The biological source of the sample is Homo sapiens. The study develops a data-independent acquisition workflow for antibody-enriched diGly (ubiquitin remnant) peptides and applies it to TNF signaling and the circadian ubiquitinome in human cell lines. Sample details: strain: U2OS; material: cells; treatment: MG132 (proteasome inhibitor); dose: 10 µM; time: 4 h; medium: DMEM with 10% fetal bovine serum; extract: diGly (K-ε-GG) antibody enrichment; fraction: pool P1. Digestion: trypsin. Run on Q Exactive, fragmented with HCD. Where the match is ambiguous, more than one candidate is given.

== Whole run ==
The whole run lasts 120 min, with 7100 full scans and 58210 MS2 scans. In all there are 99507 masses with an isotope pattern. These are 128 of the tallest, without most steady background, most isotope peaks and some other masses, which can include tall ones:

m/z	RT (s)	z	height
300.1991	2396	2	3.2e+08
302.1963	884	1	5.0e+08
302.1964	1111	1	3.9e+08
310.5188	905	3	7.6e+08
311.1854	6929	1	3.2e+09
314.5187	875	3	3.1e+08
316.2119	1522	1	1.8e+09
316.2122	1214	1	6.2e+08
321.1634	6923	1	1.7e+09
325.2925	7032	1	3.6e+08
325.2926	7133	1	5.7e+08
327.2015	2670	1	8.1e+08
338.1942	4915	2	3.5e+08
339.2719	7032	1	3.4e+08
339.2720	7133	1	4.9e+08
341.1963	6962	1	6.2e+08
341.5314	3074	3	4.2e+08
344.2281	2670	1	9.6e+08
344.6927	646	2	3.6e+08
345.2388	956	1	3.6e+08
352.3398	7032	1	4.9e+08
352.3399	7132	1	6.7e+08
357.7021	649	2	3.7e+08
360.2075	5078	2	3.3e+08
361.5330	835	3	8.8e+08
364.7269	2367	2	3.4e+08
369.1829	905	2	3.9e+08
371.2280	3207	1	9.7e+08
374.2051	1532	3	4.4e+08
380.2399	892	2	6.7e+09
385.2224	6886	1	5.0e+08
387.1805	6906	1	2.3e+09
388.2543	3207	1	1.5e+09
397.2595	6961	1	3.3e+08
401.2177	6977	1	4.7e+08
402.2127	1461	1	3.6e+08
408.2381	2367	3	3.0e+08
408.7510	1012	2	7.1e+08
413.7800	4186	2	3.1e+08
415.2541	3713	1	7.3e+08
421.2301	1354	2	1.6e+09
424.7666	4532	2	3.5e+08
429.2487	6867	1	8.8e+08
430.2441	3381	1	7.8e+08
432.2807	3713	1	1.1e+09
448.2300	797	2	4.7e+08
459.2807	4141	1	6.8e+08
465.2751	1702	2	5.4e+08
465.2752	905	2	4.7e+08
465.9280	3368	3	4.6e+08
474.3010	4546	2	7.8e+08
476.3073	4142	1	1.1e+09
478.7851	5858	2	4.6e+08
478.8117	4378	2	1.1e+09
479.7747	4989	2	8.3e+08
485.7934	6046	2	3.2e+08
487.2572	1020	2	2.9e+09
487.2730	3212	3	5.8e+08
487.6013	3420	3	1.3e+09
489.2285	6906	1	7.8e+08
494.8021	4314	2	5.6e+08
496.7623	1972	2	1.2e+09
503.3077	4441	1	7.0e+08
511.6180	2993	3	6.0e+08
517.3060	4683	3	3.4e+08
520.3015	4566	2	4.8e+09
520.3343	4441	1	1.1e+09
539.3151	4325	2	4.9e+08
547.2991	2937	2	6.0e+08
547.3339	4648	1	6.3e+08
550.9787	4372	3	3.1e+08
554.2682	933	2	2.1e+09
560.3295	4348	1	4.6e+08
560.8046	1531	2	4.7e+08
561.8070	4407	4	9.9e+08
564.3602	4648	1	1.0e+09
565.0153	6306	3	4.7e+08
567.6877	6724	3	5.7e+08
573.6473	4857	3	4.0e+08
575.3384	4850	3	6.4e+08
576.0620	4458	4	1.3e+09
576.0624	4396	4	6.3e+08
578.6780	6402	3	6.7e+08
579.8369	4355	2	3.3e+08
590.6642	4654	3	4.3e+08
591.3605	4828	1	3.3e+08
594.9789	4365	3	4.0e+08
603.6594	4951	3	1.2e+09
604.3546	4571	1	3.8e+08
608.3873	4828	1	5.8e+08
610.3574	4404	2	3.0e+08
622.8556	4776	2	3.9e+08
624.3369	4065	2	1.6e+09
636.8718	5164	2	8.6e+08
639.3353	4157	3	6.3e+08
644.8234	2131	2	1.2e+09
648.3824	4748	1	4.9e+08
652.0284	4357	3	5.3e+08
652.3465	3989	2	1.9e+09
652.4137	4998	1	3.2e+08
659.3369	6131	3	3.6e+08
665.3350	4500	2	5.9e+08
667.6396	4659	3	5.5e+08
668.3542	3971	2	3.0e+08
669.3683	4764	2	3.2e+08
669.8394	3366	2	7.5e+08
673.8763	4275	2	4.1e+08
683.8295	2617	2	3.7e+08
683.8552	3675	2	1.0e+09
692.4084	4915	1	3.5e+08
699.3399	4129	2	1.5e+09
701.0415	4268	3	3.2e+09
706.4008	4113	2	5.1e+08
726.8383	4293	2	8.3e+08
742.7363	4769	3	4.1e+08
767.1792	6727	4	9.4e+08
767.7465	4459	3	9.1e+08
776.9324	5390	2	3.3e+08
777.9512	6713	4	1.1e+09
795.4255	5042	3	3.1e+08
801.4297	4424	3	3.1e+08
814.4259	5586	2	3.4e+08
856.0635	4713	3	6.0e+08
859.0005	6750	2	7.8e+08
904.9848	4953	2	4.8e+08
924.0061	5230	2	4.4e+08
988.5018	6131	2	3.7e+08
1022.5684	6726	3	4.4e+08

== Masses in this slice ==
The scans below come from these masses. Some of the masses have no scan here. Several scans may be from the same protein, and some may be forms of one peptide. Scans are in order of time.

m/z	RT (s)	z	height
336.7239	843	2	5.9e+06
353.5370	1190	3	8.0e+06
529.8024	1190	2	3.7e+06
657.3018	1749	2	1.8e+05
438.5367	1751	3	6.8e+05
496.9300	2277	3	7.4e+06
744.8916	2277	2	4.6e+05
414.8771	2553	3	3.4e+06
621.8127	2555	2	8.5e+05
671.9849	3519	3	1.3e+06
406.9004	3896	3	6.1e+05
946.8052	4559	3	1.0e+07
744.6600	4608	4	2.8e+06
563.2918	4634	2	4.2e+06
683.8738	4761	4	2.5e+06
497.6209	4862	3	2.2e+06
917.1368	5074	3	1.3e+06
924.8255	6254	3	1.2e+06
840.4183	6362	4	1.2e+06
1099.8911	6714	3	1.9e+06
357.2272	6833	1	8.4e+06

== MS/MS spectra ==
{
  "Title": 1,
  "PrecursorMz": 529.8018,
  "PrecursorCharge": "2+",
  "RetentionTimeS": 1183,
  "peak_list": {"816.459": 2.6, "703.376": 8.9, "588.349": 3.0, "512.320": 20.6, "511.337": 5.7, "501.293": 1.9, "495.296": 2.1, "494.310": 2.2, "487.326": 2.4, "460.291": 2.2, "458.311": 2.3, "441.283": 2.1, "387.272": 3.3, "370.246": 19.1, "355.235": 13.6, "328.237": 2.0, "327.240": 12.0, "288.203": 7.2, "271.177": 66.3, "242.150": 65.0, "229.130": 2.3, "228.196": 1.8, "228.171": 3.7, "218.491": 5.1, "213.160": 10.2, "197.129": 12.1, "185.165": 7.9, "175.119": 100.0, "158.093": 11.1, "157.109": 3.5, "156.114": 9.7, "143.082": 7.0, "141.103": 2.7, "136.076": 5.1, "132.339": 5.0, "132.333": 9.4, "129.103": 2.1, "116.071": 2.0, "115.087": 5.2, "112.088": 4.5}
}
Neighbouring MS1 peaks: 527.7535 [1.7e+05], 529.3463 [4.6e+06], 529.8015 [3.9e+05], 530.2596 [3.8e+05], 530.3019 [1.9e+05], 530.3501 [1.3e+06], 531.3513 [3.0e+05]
Call: K(+114.04)LDQTIAR (high, 99%)
From: SWI/SNF-related matrix-associated actin-dependent regulator of chromatin subfamily D member 2 (SMARCD2, Q92925)
Fragment assignments: 112.09: imm R-17 | 157.11: y1-18 | 158.09: y1-17 | 175.12: y1 | 229.13: y2-17 | 328.24: a2 | 460.29: y4 | 588.35: y5 | 703.38: y6 | 816.46: y7

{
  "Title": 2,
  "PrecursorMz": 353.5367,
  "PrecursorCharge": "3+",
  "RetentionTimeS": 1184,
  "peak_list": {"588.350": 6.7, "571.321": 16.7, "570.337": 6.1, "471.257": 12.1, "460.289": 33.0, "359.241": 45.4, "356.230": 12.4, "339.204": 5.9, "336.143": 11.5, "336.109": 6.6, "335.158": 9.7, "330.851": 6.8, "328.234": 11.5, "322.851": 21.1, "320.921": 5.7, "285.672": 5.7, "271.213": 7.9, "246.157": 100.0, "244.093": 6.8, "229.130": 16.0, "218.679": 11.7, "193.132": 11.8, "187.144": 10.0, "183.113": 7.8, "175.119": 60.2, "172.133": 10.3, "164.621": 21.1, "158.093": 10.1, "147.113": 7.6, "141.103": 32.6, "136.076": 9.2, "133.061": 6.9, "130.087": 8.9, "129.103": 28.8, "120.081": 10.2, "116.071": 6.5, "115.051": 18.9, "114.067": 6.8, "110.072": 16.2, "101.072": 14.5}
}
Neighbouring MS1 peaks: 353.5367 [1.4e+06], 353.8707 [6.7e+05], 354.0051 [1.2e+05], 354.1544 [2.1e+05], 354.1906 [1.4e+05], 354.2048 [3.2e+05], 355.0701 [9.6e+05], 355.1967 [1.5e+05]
Same neutral mass as scan 1, at another charge and at about the same time. Recurring here: scan 1's y1, y4 and y5.
Call: K(+114.04)LDQTIAR (high, 99%)
From: SWI/SNF-related matrix-associated actin-dependent regulator of chromatin subfamily D member 2 (SMARCD2, Q92925)
Fragment assignments: 101.07: imm Q | 158.09: y1-17 | 175.12: y1 | 229.13: y2-17 | 244.09: internal-DQ | 246.16: y2 | 285.67: y5-18^2 | 328.23: a2 | 339.20: b2-17 | 356.23: b2 | 359.24: y3 | 460.29: y4 | 471.26: b3 | 570.34: y5-18 | 571.32: y5-17 | 588.35: y5

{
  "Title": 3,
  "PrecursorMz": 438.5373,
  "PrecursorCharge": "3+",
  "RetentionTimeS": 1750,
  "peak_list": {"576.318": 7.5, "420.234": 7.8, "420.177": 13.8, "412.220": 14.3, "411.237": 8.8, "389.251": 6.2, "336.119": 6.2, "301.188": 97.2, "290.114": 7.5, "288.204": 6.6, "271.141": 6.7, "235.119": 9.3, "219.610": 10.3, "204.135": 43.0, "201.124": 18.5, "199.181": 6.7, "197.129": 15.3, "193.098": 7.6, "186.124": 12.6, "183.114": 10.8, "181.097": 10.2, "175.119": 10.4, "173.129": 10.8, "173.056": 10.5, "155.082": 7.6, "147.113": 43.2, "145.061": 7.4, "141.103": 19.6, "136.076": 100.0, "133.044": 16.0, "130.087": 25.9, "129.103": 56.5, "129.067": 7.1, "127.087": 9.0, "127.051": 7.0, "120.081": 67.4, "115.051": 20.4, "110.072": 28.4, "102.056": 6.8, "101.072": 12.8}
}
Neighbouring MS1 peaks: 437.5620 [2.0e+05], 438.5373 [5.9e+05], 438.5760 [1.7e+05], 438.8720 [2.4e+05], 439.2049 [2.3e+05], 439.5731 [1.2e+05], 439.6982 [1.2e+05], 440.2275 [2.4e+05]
Call: DGYC(+57.02)K(+114.04)FQPGK (high, 99%)
From: Pro-cathepsin H (CTSH, P09668)
Fragment assignments: 101.07: imm Q | 120.08: imm F | 127.09: internal-PG-28 | 129.10: y1-18 | 130.09: y1-17 | 133.04: imm C(cam) | 136.08: imm Y | 145.06: a2 | 147.11: y1 | 155.08: internal-PG | 173.06: b2 | 186.12: y2-18 | 204.14: y2 | 301.19: y3 | 336.12: b3 | 411.24: y4-18 | 412.22: y4-17 | 576.32: y5

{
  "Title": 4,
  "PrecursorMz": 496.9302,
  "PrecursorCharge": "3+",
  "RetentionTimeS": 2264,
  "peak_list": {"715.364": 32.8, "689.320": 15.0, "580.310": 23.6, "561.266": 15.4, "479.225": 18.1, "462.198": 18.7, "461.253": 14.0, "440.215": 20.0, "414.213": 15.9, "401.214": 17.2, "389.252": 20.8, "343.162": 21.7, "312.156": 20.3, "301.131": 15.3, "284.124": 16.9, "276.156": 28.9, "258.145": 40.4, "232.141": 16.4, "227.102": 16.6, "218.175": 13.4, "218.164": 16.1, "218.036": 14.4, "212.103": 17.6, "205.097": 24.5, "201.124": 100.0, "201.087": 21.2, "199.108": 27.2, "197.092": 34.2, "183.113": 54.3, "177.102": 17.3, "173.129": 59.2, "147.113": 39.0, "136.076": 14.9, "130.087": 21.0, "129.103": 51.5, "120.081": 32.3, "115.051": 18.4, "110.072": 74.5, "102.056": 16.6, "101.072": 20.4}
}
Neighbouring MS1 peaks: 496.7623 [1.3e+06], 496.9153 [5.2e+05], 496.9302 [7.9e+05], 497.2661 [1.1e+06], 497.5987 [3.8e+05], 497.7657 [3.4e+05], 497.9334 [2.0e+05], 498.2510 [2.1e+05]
Call: EVTPEGLQM(+15.99)VK(+114.04)K (fairly high, 90%)
From: Bifunctional phosphoribosylaminoimidazole carboxylase/phosphoribosylaminoimidazole succinocarboxamide synthetase (PAICS, P22234)
Fragment assignments: 101.07: imm Q | 102.06: a1 | 129.10: y1-18 | 130.09: y1-17 | 147.11: y1 | 201.12: a2 | 284.12: internal-PEG | 312.16: b3-18 | 389.25: y2 | 580.31: y9^2

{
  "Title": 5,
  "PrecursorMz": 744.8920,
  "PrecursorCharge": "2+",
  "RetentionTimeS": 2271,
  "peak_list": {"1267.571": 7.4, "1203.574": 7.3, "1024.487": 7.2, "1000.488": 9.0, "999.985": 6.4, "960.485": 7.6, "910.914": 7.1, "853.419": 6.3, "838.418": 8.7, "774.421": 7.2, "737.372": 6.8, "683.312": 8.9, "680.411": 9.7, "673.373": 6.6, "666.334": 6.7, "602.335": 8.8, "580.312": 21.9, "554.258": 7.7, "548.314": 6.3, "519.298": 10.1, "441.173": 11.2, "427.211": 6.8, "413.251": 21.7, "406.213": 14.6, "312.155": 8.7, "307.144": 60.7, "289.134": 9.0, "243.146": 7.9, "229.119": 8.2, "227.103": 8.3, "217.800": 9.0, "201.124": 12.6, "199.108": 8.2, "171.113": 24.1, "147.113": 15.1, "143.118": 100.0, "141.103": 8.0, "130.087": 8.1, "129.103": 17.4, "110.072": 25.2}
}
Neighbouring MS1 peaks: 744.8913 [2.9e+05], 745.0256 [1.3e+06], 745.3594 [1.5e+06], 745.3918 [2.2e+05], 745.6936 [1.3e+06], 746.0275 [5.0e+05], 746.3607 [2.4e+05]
Call: EVTPEGLQM(+15.99)VK(+114.04)K (fairly high, 90%)
From: Bifunctional phosphoribosylaminoimidazole carboxylase/phosphoribosylaminoimidazole succinocarboxamide synthetase (PAICS, P22234)
Fragment assignments: 129.10: y1-18 | 130.09: y1-17 | 147.11: y1 | 201.12: a2 | 229.12: b2 | 312.16: b3-18 | 427.21: b4 | 548.31: y9-64^2 | 580.31: y9^2

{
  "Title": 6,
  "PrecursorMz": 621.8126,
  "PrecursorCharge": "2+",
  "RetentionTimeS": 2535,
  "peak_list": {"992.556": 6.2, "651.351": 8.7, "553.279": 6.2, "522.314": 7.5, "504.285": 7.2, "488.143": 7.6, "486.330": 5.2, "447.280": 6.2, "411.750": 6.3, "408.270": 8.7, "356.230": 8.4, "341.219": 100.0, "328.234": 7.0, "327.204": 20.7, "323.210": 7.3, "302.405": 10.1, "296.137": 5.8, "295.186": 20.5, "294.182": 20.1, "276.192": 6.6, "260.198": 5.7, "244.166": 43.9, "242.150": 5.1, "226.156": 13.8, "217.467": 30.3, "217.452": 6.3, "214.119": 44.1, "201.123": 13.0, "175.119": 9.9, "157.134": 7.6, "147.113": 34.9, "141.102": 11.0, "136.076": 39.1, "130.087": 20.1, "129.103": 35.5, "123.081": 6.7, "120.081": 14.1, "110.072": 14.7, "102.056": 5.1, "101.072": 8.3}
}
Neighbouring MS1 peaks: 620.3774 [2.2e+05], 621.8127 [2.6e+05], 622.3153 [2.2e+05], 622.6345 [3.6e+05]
Call: EGYK(+114.04)FYPPK (high, 99%)
From: Bifunctional phosphoribosylaminoimidazole carboxylase/phosphoribosylaminoimidazole succinocarboxamide synthetase (PAICS, P22234)
Fragment assignments: 102.06: a1 | 120.08: imm F | 129.10: y1-18 | 130.09: y1-17 | 136.08: imm Y | 147.11: y1 | 226.16: y2-18 | 244.17: y2 | 323.21: y3-18 | 341.22: y3 | 504.29: y4 | 553.28: internal-YK(+114.04)F | 651.35: y5

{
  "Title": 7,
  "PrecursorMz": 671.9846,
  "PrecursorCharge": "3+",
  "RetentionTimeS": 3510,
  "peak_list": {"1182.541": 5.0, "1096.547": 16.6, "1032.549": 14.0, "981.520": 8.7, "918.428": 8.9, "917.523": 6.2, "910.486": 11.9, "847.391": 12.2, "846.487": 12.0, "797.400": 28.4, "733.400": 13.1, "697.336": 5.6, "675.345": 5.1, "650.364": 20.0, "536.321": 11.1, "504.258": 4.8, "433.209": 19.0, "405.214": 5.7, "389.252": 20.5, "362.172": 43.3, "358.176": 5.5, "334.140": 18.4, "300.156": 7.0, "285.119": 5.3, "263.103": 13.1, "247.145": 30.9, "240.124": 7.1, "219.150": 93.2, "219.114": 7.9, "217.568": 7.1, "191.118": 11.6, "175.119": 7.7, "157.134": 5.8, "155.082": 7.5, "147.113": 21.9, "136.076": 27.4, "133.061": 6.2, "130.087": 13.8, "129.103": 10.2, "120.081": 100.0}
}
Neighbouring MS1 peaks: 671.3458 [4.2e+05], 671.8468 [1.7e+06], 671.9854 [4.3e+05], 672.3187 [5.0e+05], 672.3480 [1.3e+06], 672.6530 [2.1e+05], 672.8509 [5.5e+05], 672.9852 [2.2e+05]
Call: FAPGLSC(+57.02)VTYAGDK(+114.04)EER (fairly high, 90%)
From: Chromodomain-helicase-DNA-binding protein 1-like (CHD1L, Q86WJ1)
Fragment assignments: 120.08: imm F | 136.08: imm Y | 175.12: y1 | 191.12: a2 | 219.11: b2 | 433.21: y3 | 675.35: y4 | 847.39: y6 | 918.43: y7 | 1182.54: y9

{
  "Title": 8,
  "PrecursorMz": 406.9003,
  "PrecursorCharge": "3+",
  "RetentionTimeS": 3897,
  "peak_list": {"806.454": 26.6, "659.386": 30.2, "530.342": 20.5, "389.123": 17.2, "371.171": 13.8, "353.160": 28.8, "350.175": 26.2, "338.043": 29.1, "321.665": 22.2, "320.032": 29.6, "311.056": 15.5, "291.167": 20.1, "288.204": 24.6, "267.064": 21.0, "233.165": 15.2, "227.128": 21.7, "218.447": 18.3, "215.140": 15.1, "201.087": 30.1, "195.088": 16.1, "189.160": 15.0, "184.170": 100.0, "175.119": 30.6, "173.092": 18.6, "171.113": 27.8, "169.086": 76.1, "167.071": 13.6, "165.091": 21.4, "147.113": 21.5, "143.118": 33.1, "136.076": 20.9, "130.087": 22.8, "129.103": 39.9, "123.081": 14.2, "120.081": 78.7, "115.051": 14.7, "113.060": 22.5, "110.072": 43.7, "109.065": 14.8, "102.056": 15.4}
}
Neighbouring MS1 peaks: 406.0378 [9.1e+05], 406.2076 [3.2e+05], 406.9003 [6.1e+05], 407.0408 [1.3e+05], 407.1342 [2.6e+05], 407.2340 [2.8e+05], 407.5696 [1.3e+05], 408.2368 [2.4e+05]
Call: VAELFEK(+114.04)LR (high, 99%)
From: Sorting nexin-5 (SNX5, Q9Y5X3)
Fragment assignments: 102.06: imm E | 120.08: imm F | 143.12: a2 | 171.11: b2 | 175.12: y1 | 288.20: y2 | 530.34: y3 | 659.39: y4 | 806.45: y5

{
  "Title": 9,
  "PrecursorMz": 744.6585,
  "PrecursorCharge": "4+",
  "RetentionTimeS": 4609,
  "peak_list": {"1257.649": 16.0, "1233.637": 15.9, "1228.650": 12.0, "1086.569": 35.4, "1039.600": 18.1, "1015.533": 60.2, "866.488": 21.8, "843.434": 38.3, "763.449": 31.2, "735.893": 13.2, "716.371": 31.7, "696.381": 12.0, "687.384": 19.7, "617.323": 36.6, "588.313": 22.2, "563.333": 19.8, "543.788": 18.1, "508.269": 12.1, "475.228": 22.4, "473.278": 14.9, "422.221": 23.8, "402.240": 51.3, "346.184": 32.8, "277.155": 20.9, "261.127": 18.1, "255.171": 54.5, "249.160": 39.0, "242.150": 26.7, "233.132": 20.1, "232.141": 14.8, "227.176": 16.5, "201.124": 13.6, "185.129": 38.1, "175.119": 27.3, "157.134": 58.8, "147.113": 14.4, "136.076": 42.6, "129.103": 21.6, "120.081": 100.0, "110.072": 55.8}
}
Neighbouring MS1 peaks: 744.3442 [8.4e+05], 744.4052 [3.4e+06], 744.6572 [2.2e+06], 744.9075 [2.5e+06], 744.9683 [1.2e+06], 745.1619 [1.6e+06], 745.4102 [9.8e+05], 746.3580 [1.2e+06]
Call: LAGLLQHPDPIVINHVISVDPNDQK(+114.04)K at M+1 (low, 50%); or LAGLLQHPDPIVIN(+0.98)HVISVDPNDQK(+114.04)K (very low, 5%)
From: SWI/SNF-related matrix-associated actin-dependent regulator of chromatin subfamily D member 2 (SMARCD2, Q92925), if the peptide is right
Fragment assignments for the leading candidate: 110.07: imm H | 129.10: y1-18 | 147.11: y1 | 157.13: a2 | 185.13: b2 | 242.15: b3 | 422.22: y6^2 | 843.43: y6 | 1257.65: y10

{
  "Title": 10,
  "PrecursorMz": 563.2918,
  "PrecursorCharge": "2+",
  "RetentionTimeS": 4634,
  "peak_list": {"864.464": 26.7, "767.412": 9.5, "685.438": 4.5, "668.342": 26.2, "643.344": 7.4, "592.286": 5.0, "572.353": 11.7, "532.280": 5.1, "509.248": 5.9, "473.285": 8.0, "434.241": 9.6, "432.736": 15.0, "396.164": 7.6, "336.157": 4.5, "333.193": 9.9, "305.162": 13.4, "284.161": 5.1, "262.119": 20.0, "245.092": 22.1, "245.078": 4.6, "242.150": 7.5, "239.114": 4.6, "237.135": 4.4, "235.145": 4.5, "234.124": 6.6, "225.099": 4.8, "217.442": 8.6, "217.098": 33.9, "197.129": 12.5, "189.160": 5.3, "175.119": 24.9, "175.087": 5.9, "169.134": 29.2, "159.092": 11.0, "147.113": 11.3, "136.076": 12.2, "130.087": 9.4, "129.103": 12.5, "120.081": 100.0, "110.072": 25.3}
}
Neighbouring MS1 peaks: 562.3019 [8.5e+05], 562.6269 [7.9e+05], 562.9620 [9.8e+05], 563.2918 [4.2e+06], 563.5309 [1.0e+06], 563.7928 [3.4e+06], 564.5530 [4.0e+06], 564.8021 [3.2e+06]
Call: FNPVSFTWK (high, 99%)
From: Kelch domain-containing protein 3 (KLHDC3, Q9BQ90)
Fragment assignments: 120.08: imm F | 129.10: y1-18 | 130.09: y1-17 | 147.11: y1 | 159.09: imm W | 169.13: internal-PV-28 | 197.13: internal-PV | 234.12: a2 | 245.09: b2-17 | 262.12: b2 | 284.16: internal-PVS | 333.19: y2 | 336.16: internal-SFT | 432.74: y7^2 | 434.24: y3 | 532.28: internal-PVSFT | 668.34: y5 | 767.41: y6 | 864.46: y7

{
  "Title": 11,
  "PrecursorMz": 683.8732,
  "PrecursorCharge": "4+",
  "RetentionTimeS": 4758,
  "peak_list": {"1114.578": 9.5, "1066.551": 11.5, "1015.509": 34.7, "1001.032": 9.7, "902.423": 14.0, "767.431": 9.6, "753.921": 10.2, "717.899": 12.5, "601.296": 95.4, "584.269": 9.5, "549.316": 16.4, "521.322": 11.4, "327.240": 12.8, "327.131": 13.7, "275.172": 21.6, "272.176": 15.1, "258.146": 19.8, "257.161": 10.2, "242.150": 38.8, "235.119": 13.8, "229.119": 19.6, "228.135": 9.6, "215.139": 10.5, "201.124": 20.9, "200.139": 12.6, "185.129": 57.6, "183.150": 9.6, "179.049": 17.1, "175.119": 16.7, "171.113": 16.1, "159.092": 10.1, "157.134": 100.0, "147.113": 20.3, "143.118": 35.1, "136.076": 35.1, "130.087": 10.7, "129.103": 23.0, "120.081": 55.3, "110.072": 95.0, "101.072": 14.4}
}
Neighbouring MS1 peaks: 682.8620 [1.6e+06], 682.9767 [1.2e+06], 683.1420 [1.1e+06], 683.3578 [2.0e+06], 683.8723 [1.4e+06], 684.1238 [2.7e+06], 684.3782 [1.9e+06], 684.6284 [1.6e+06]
Call: LAGLLQHPDPIVINHVISVDPNDQK (fairly high, 90%)
From: SWI/SNF-related matrix-associated actin-dependent regulator of chromatin subfamily D member 2 (SMARCD2, Q92925)
Fragment assignments: 101.07: imm Q | 110.07: imm H | 129.10: y1-18 | 130.09: y1-17 | 143.12: internal-GL-28 | 147.11: y1 | 157.13: a2 | 171.11: internal-GL | 185.13: b2 | 200.14: internal-IN-28 | 201.12: internal-IS | 228.14: internal-IN | 235.12: internal-HP | 242.15: b3 | 257.16: y2-18 | 258.15: y2-17 | 275.17: y2 | 327.13: internal-DPN | 584.27: y5-17 | 601.30: y5 | 902.42: y8 | 1015.51: y9 | 1114.58: y10

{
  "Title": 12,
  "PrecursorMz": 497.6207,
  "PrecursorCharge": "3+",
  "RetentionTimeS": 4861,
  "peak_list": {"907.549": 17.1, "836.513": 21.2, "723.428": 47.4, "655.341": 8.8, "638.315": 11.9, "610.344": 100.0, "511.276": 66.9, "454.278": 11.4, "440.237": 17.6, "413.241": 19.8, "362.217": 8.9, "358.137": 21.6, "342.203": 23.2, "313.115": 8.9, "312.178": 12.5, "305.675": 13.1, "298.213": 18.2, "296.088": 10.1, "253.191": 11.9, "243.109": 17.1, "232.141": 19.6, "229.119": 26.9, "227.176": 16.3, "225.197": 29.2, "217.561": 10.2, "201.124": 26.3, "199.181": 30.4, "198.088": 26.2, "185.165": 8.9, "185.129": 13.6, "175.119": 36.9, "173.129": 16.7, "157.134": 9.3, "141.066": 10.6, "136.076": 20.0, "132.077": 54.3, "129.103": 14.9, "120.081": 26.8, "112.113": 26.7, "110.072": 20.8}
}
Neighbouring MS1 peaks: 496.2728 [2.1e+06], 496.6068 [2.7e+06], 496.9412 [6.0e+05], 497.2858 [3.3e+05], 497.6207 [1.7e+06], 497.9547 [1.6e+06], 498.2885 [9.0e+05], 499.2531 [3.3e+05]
Call: (+57.02)-GQDLLALIVAQHR (medium, 70%)
From: Chromodomain-helicase-DNA-binding protein 1-like (CHD1L, Q86WJ1), if the peptide is right
Fragment assignments: 110.07: imm H | 157.13: internal-LA-28 | 175.12: y1 | 185.13: internal-LA | 199.18: internal-LL-28 | 201.12: internal-DL-28 | 227.18: internal-LL | 229.12: internal-DL | 243.11: b2 | 298.21: internal-LLA | 305.68: y5^2 | 312.18: y2 | 342.20: internal-DLL | 358.14: b3 | 362.22: y6^2 | 413.24: internal-DLLA | 440.24: y3 | 454.28: y8^2 | 511.28: y4 | 610.34: y5 | 638.32: b6-17 | 655.34: b6 | 723.43: y6 | 836.51: y7 | 907.55: y8

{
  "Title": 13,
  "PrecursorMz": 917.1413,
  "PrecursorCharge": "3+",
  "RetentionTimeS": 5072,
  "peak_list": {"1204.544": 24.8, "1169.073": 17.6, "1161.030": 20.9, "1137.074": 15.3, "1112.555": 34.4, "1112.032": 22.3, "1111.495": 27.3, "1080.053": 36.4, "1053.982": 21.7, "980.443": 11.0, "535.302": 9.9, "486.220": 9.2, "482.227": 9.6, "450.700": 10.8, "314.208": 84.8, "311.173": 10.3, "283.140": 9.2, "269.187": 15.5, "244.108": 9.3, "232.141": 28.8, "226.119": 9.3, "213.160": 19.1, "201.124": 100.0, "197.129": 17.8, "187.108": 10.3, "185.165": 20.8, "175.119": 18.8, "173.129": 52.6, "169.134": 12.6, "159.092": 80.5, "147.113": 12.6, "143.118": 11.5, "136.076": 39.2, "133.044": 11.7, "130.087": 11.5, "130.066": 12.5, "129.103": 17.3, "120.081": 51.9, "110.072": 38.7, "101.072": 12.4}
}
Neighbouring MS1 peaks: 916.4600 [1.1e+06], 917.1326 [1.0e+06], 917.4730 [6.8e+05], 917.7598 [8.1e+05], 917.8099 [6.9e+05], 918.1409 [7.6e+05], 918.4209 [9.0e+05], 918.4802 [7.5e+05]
Call: SLLVNPVLFPNREDYIHLM(+15.99)GYDK (fairly high, 90%)
From: Transmembrane protein 70, mitochondrial (TMEM70, Q9BUB7)
Fragment assignments: 110.07: imm H | 120.08: imm F | 129.10: y1-18 | 130.09: y1-17 | 136.08: imm Y | 147.11: y1 | 169.13: internal-PV-28 | 173.13: a2 | 185.17: internal-LV-28 | 197.13: internal-PV | 201.12: b2 | 213.16: internal-LV | 311.17: internal-VNP | 314.21: b3 | 482.23: y4 | 1137.07: y19-64^2 | 1169.07: y19^2

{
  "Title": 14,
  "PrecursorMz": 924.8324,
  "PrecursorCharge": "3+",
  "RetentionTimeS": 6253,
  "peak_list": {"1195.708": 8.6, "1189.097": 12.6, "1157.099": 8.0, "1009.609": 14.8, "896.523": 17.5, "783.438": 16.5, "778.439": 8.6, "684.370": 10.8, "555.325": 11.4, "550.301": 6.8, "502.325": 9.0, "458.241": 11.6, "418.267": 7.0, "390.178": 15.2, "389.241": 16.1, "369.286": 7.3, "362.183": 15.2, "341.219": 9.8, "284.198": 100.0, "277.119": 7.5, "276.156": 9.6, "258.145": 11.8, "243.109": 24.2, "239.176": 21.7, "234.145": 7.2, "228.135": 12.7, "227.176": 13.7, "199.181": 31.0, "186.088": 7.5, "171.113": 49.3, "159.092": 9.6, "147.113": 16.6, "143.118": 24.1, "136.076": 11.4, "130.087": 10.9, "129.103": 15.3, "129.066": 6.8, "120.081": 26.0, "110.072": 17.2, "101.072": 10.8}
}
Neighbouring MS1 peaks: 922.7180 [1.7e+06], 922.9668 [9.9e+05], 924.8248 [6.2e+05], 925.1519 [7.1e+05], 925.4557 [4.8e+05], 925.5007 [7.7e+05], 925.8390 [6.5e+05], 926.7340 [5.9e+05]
Call: GLLIGQTEVDIM(+15.99)SHATQAIFEILEK (fairly high, 90%)
From: Bifunctional phosphoribosylaminoimidazole carboxylase/phosphoribosylaminoimidazole succinocarboxamide synthetase (PAICS, P22234)
Fragment assignments: 101.07: imm Q | 110.07: imm H | 120.08: imm F | 129.10: y1-18 | 130.09: y1-17 | 143.12: a2 | 147.11: y1 | 171.11: b2 | 186.09: internal-GQ | 199.18: internal-LL-28 | 227.18: internal-LL | 258.15: y2-18 | 276.16: y2 | 277.12: internal-FE | 284.20: b3 | 389.24: y3 | 502.33: y4 | 778.44: y6

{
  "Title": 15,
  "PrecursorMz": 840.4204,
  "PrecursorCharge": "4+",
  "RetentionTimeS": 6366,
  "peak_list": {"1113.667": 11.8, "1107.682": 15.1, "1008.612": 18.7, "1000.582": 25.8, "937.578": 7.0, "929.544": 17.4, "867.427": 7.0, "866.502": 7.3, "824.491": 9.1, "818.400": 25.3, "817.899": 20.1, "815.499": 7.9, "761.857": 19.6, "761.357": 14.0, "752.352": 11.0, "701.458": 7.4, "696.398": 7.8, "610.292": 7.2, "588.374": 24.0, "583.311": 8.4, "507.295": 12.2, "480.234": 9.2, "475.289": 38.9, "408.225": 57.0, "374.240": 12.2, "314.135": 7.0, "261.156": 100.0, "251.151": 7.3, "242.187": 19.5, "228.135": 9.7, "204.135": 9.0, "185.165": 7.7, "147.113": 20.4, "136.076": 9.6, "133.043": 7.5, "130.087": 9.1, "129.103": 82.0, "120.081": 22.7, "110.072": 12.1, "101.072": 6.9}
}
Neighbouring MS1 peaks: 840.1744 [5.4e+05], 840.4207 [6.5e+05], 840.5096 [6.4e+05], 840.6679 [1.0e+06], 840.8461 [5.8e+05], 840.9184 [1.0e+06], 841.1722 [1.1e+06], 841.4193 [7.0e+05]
Call: no confident match

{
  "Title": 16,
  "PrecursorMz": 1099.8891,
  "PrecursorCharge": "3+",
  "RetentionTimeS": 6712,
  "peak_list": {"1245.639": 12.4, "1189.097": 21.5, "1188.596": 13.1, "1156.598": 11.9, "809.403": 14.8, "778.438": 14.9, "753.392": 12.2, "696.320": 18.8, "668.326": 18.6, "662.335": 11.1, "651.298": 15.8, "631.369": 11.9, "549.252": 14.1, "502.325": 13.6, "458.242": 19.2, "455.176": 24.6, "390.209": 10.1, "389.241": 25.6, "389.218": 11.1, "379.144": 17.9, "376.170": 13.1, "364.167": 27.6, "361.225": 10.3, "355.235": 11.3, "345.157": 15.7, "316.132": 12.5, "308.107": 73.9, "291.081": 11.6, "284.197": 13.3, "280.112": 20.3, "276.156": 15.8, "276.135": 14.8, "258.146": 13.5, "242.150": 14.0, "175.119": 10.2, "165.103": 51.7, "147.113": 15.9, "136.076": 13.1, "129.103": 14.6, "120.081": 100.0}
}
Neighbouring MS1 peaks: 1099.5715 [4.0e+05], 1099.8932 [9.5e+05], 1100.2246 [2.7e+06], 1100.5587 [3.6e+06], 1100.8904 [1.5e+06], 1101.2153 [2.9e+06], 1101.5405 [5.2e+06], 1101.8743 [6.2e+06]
Compared with scan 14, this peptide measures about 525.17 Da heavier. Shared peaks include scan 14's y1, y2, y3, y4 and y6.
Call: FC(+57.02)FAGLLIGQTEVDIM(+15.99)SHATQAIFEILEK (fairly high, 90%)
From: Bifunctional phosphoribosylaminoimidazole carboxylase/phosphoribosylaminoimidazole succinocarboxamide synthetase (PAICS, P22234)
Fragment assignments: 120.08: imm F | 129.10: y1-18 | 147.11: y1 | 242.15: internal-AGL | 258.15: y2-18 | 276.14: internal-FAG | 276.16: y2 | 280.11: a2 | 284.20: internal-GLL | 308.11: b2 | 355.24: internal-AGLL | 379.14: internal-C(+57.02)FA | 389.22: internal-FAGL | 389.24: y3 | 455.18: b3 | 502.33: y4 | 631.37: y5 | 668.33: a6 | 696.32: b6 | 778.44: y6 | 809.40: b7 | 1156.60: y21-64^2 | 1188.60: y21^2 | 1189.10: y21^2 13C

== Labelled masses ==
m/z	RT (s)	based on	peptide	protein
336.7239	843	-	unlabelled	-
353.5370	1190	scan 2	K(+114.04)LDQTIAR	SMARCD2
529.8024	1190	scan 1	K(+114.04)LDQTIAR	SMARCD2
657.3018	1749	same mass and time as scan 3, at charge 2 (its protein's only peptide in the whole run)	DGYC(+57.02)K(+114.04)FQPGK	CTSH (rests on one peptide)
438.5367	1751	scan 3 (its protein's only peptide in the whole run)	DGYC(+57.02)K(+114.04)FQPGK	CTSH (rests on one peptide)
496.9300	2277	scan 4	EVTPEGLQM(+15.99)VK(+114.04)K	PAICS
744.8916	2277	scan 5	EVTPEGLQM(+15.99)VK(+114.04)K	PAICS
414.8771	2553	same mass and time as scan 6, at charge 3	EGYK(+114.04)FYPPK	PAICS
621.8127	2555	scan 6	EGYK(+114.04)FYPPK	PAICS
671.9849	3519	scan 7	FAPGLSC(+57.02)VTYAGDK(+114.04)EER	CHD1L
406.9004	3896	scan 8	VAELFEK(+114.04)LR	SNX5
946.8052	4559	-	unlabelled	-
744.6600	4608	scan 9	LAGLLQHPDPIVINHVISVDPNDQK(+114.04)K at M+1 (uncertain)	SMARCD2, if the peptide is right
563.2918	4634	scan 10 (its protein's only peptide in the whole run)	FNPVSFTWK	KLHDC3 (rests on one peptide)
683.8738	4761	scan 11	LAGLLQHPDPIVINHVISVDPNDQK	SMARCD2
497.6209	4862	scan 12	(+57.02)-GQDLLALIVAQHR (uncertain)	CHD1L, if the peptide is right
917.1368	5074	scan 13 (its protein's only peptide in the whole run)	SLLVNPVLFPNREDYIHLM(+15.99)GYDK	TMEM70 (rests on one peptide)
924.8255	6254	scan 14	GLLIGQTEVDIM(+15.99)SHATQAIFEILEK	PAICS
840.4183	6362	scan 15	unlabelled	-
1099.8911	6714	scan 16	FC(+57.02)FAGLLIGQTEVDIM(+15.99)SHATQAIFEILEK	PAICS
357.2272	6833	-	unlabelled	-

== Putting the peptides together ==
- Scans 1, 2 and 11: 2 peptides of SWI/SNF-related matrix-associated actin-dependent regulator of chromatin subfamily D member 2 (SMARCD2, Q92925). These scans cover residues 168-175 and 377-401 of its 531 residues. Scan 9 may belong here too.
- Scans 4, 5, 6, 14 and 16: 4 peptides of Bifunctional phosphoribosylaminoimidazole carboxylase/phosphoribosylaminoimidazole succinocarboxamide synthetase (PAICS, P22234). These scans cover residues 117-125, 150-178 and 236-247 of its 425 residues.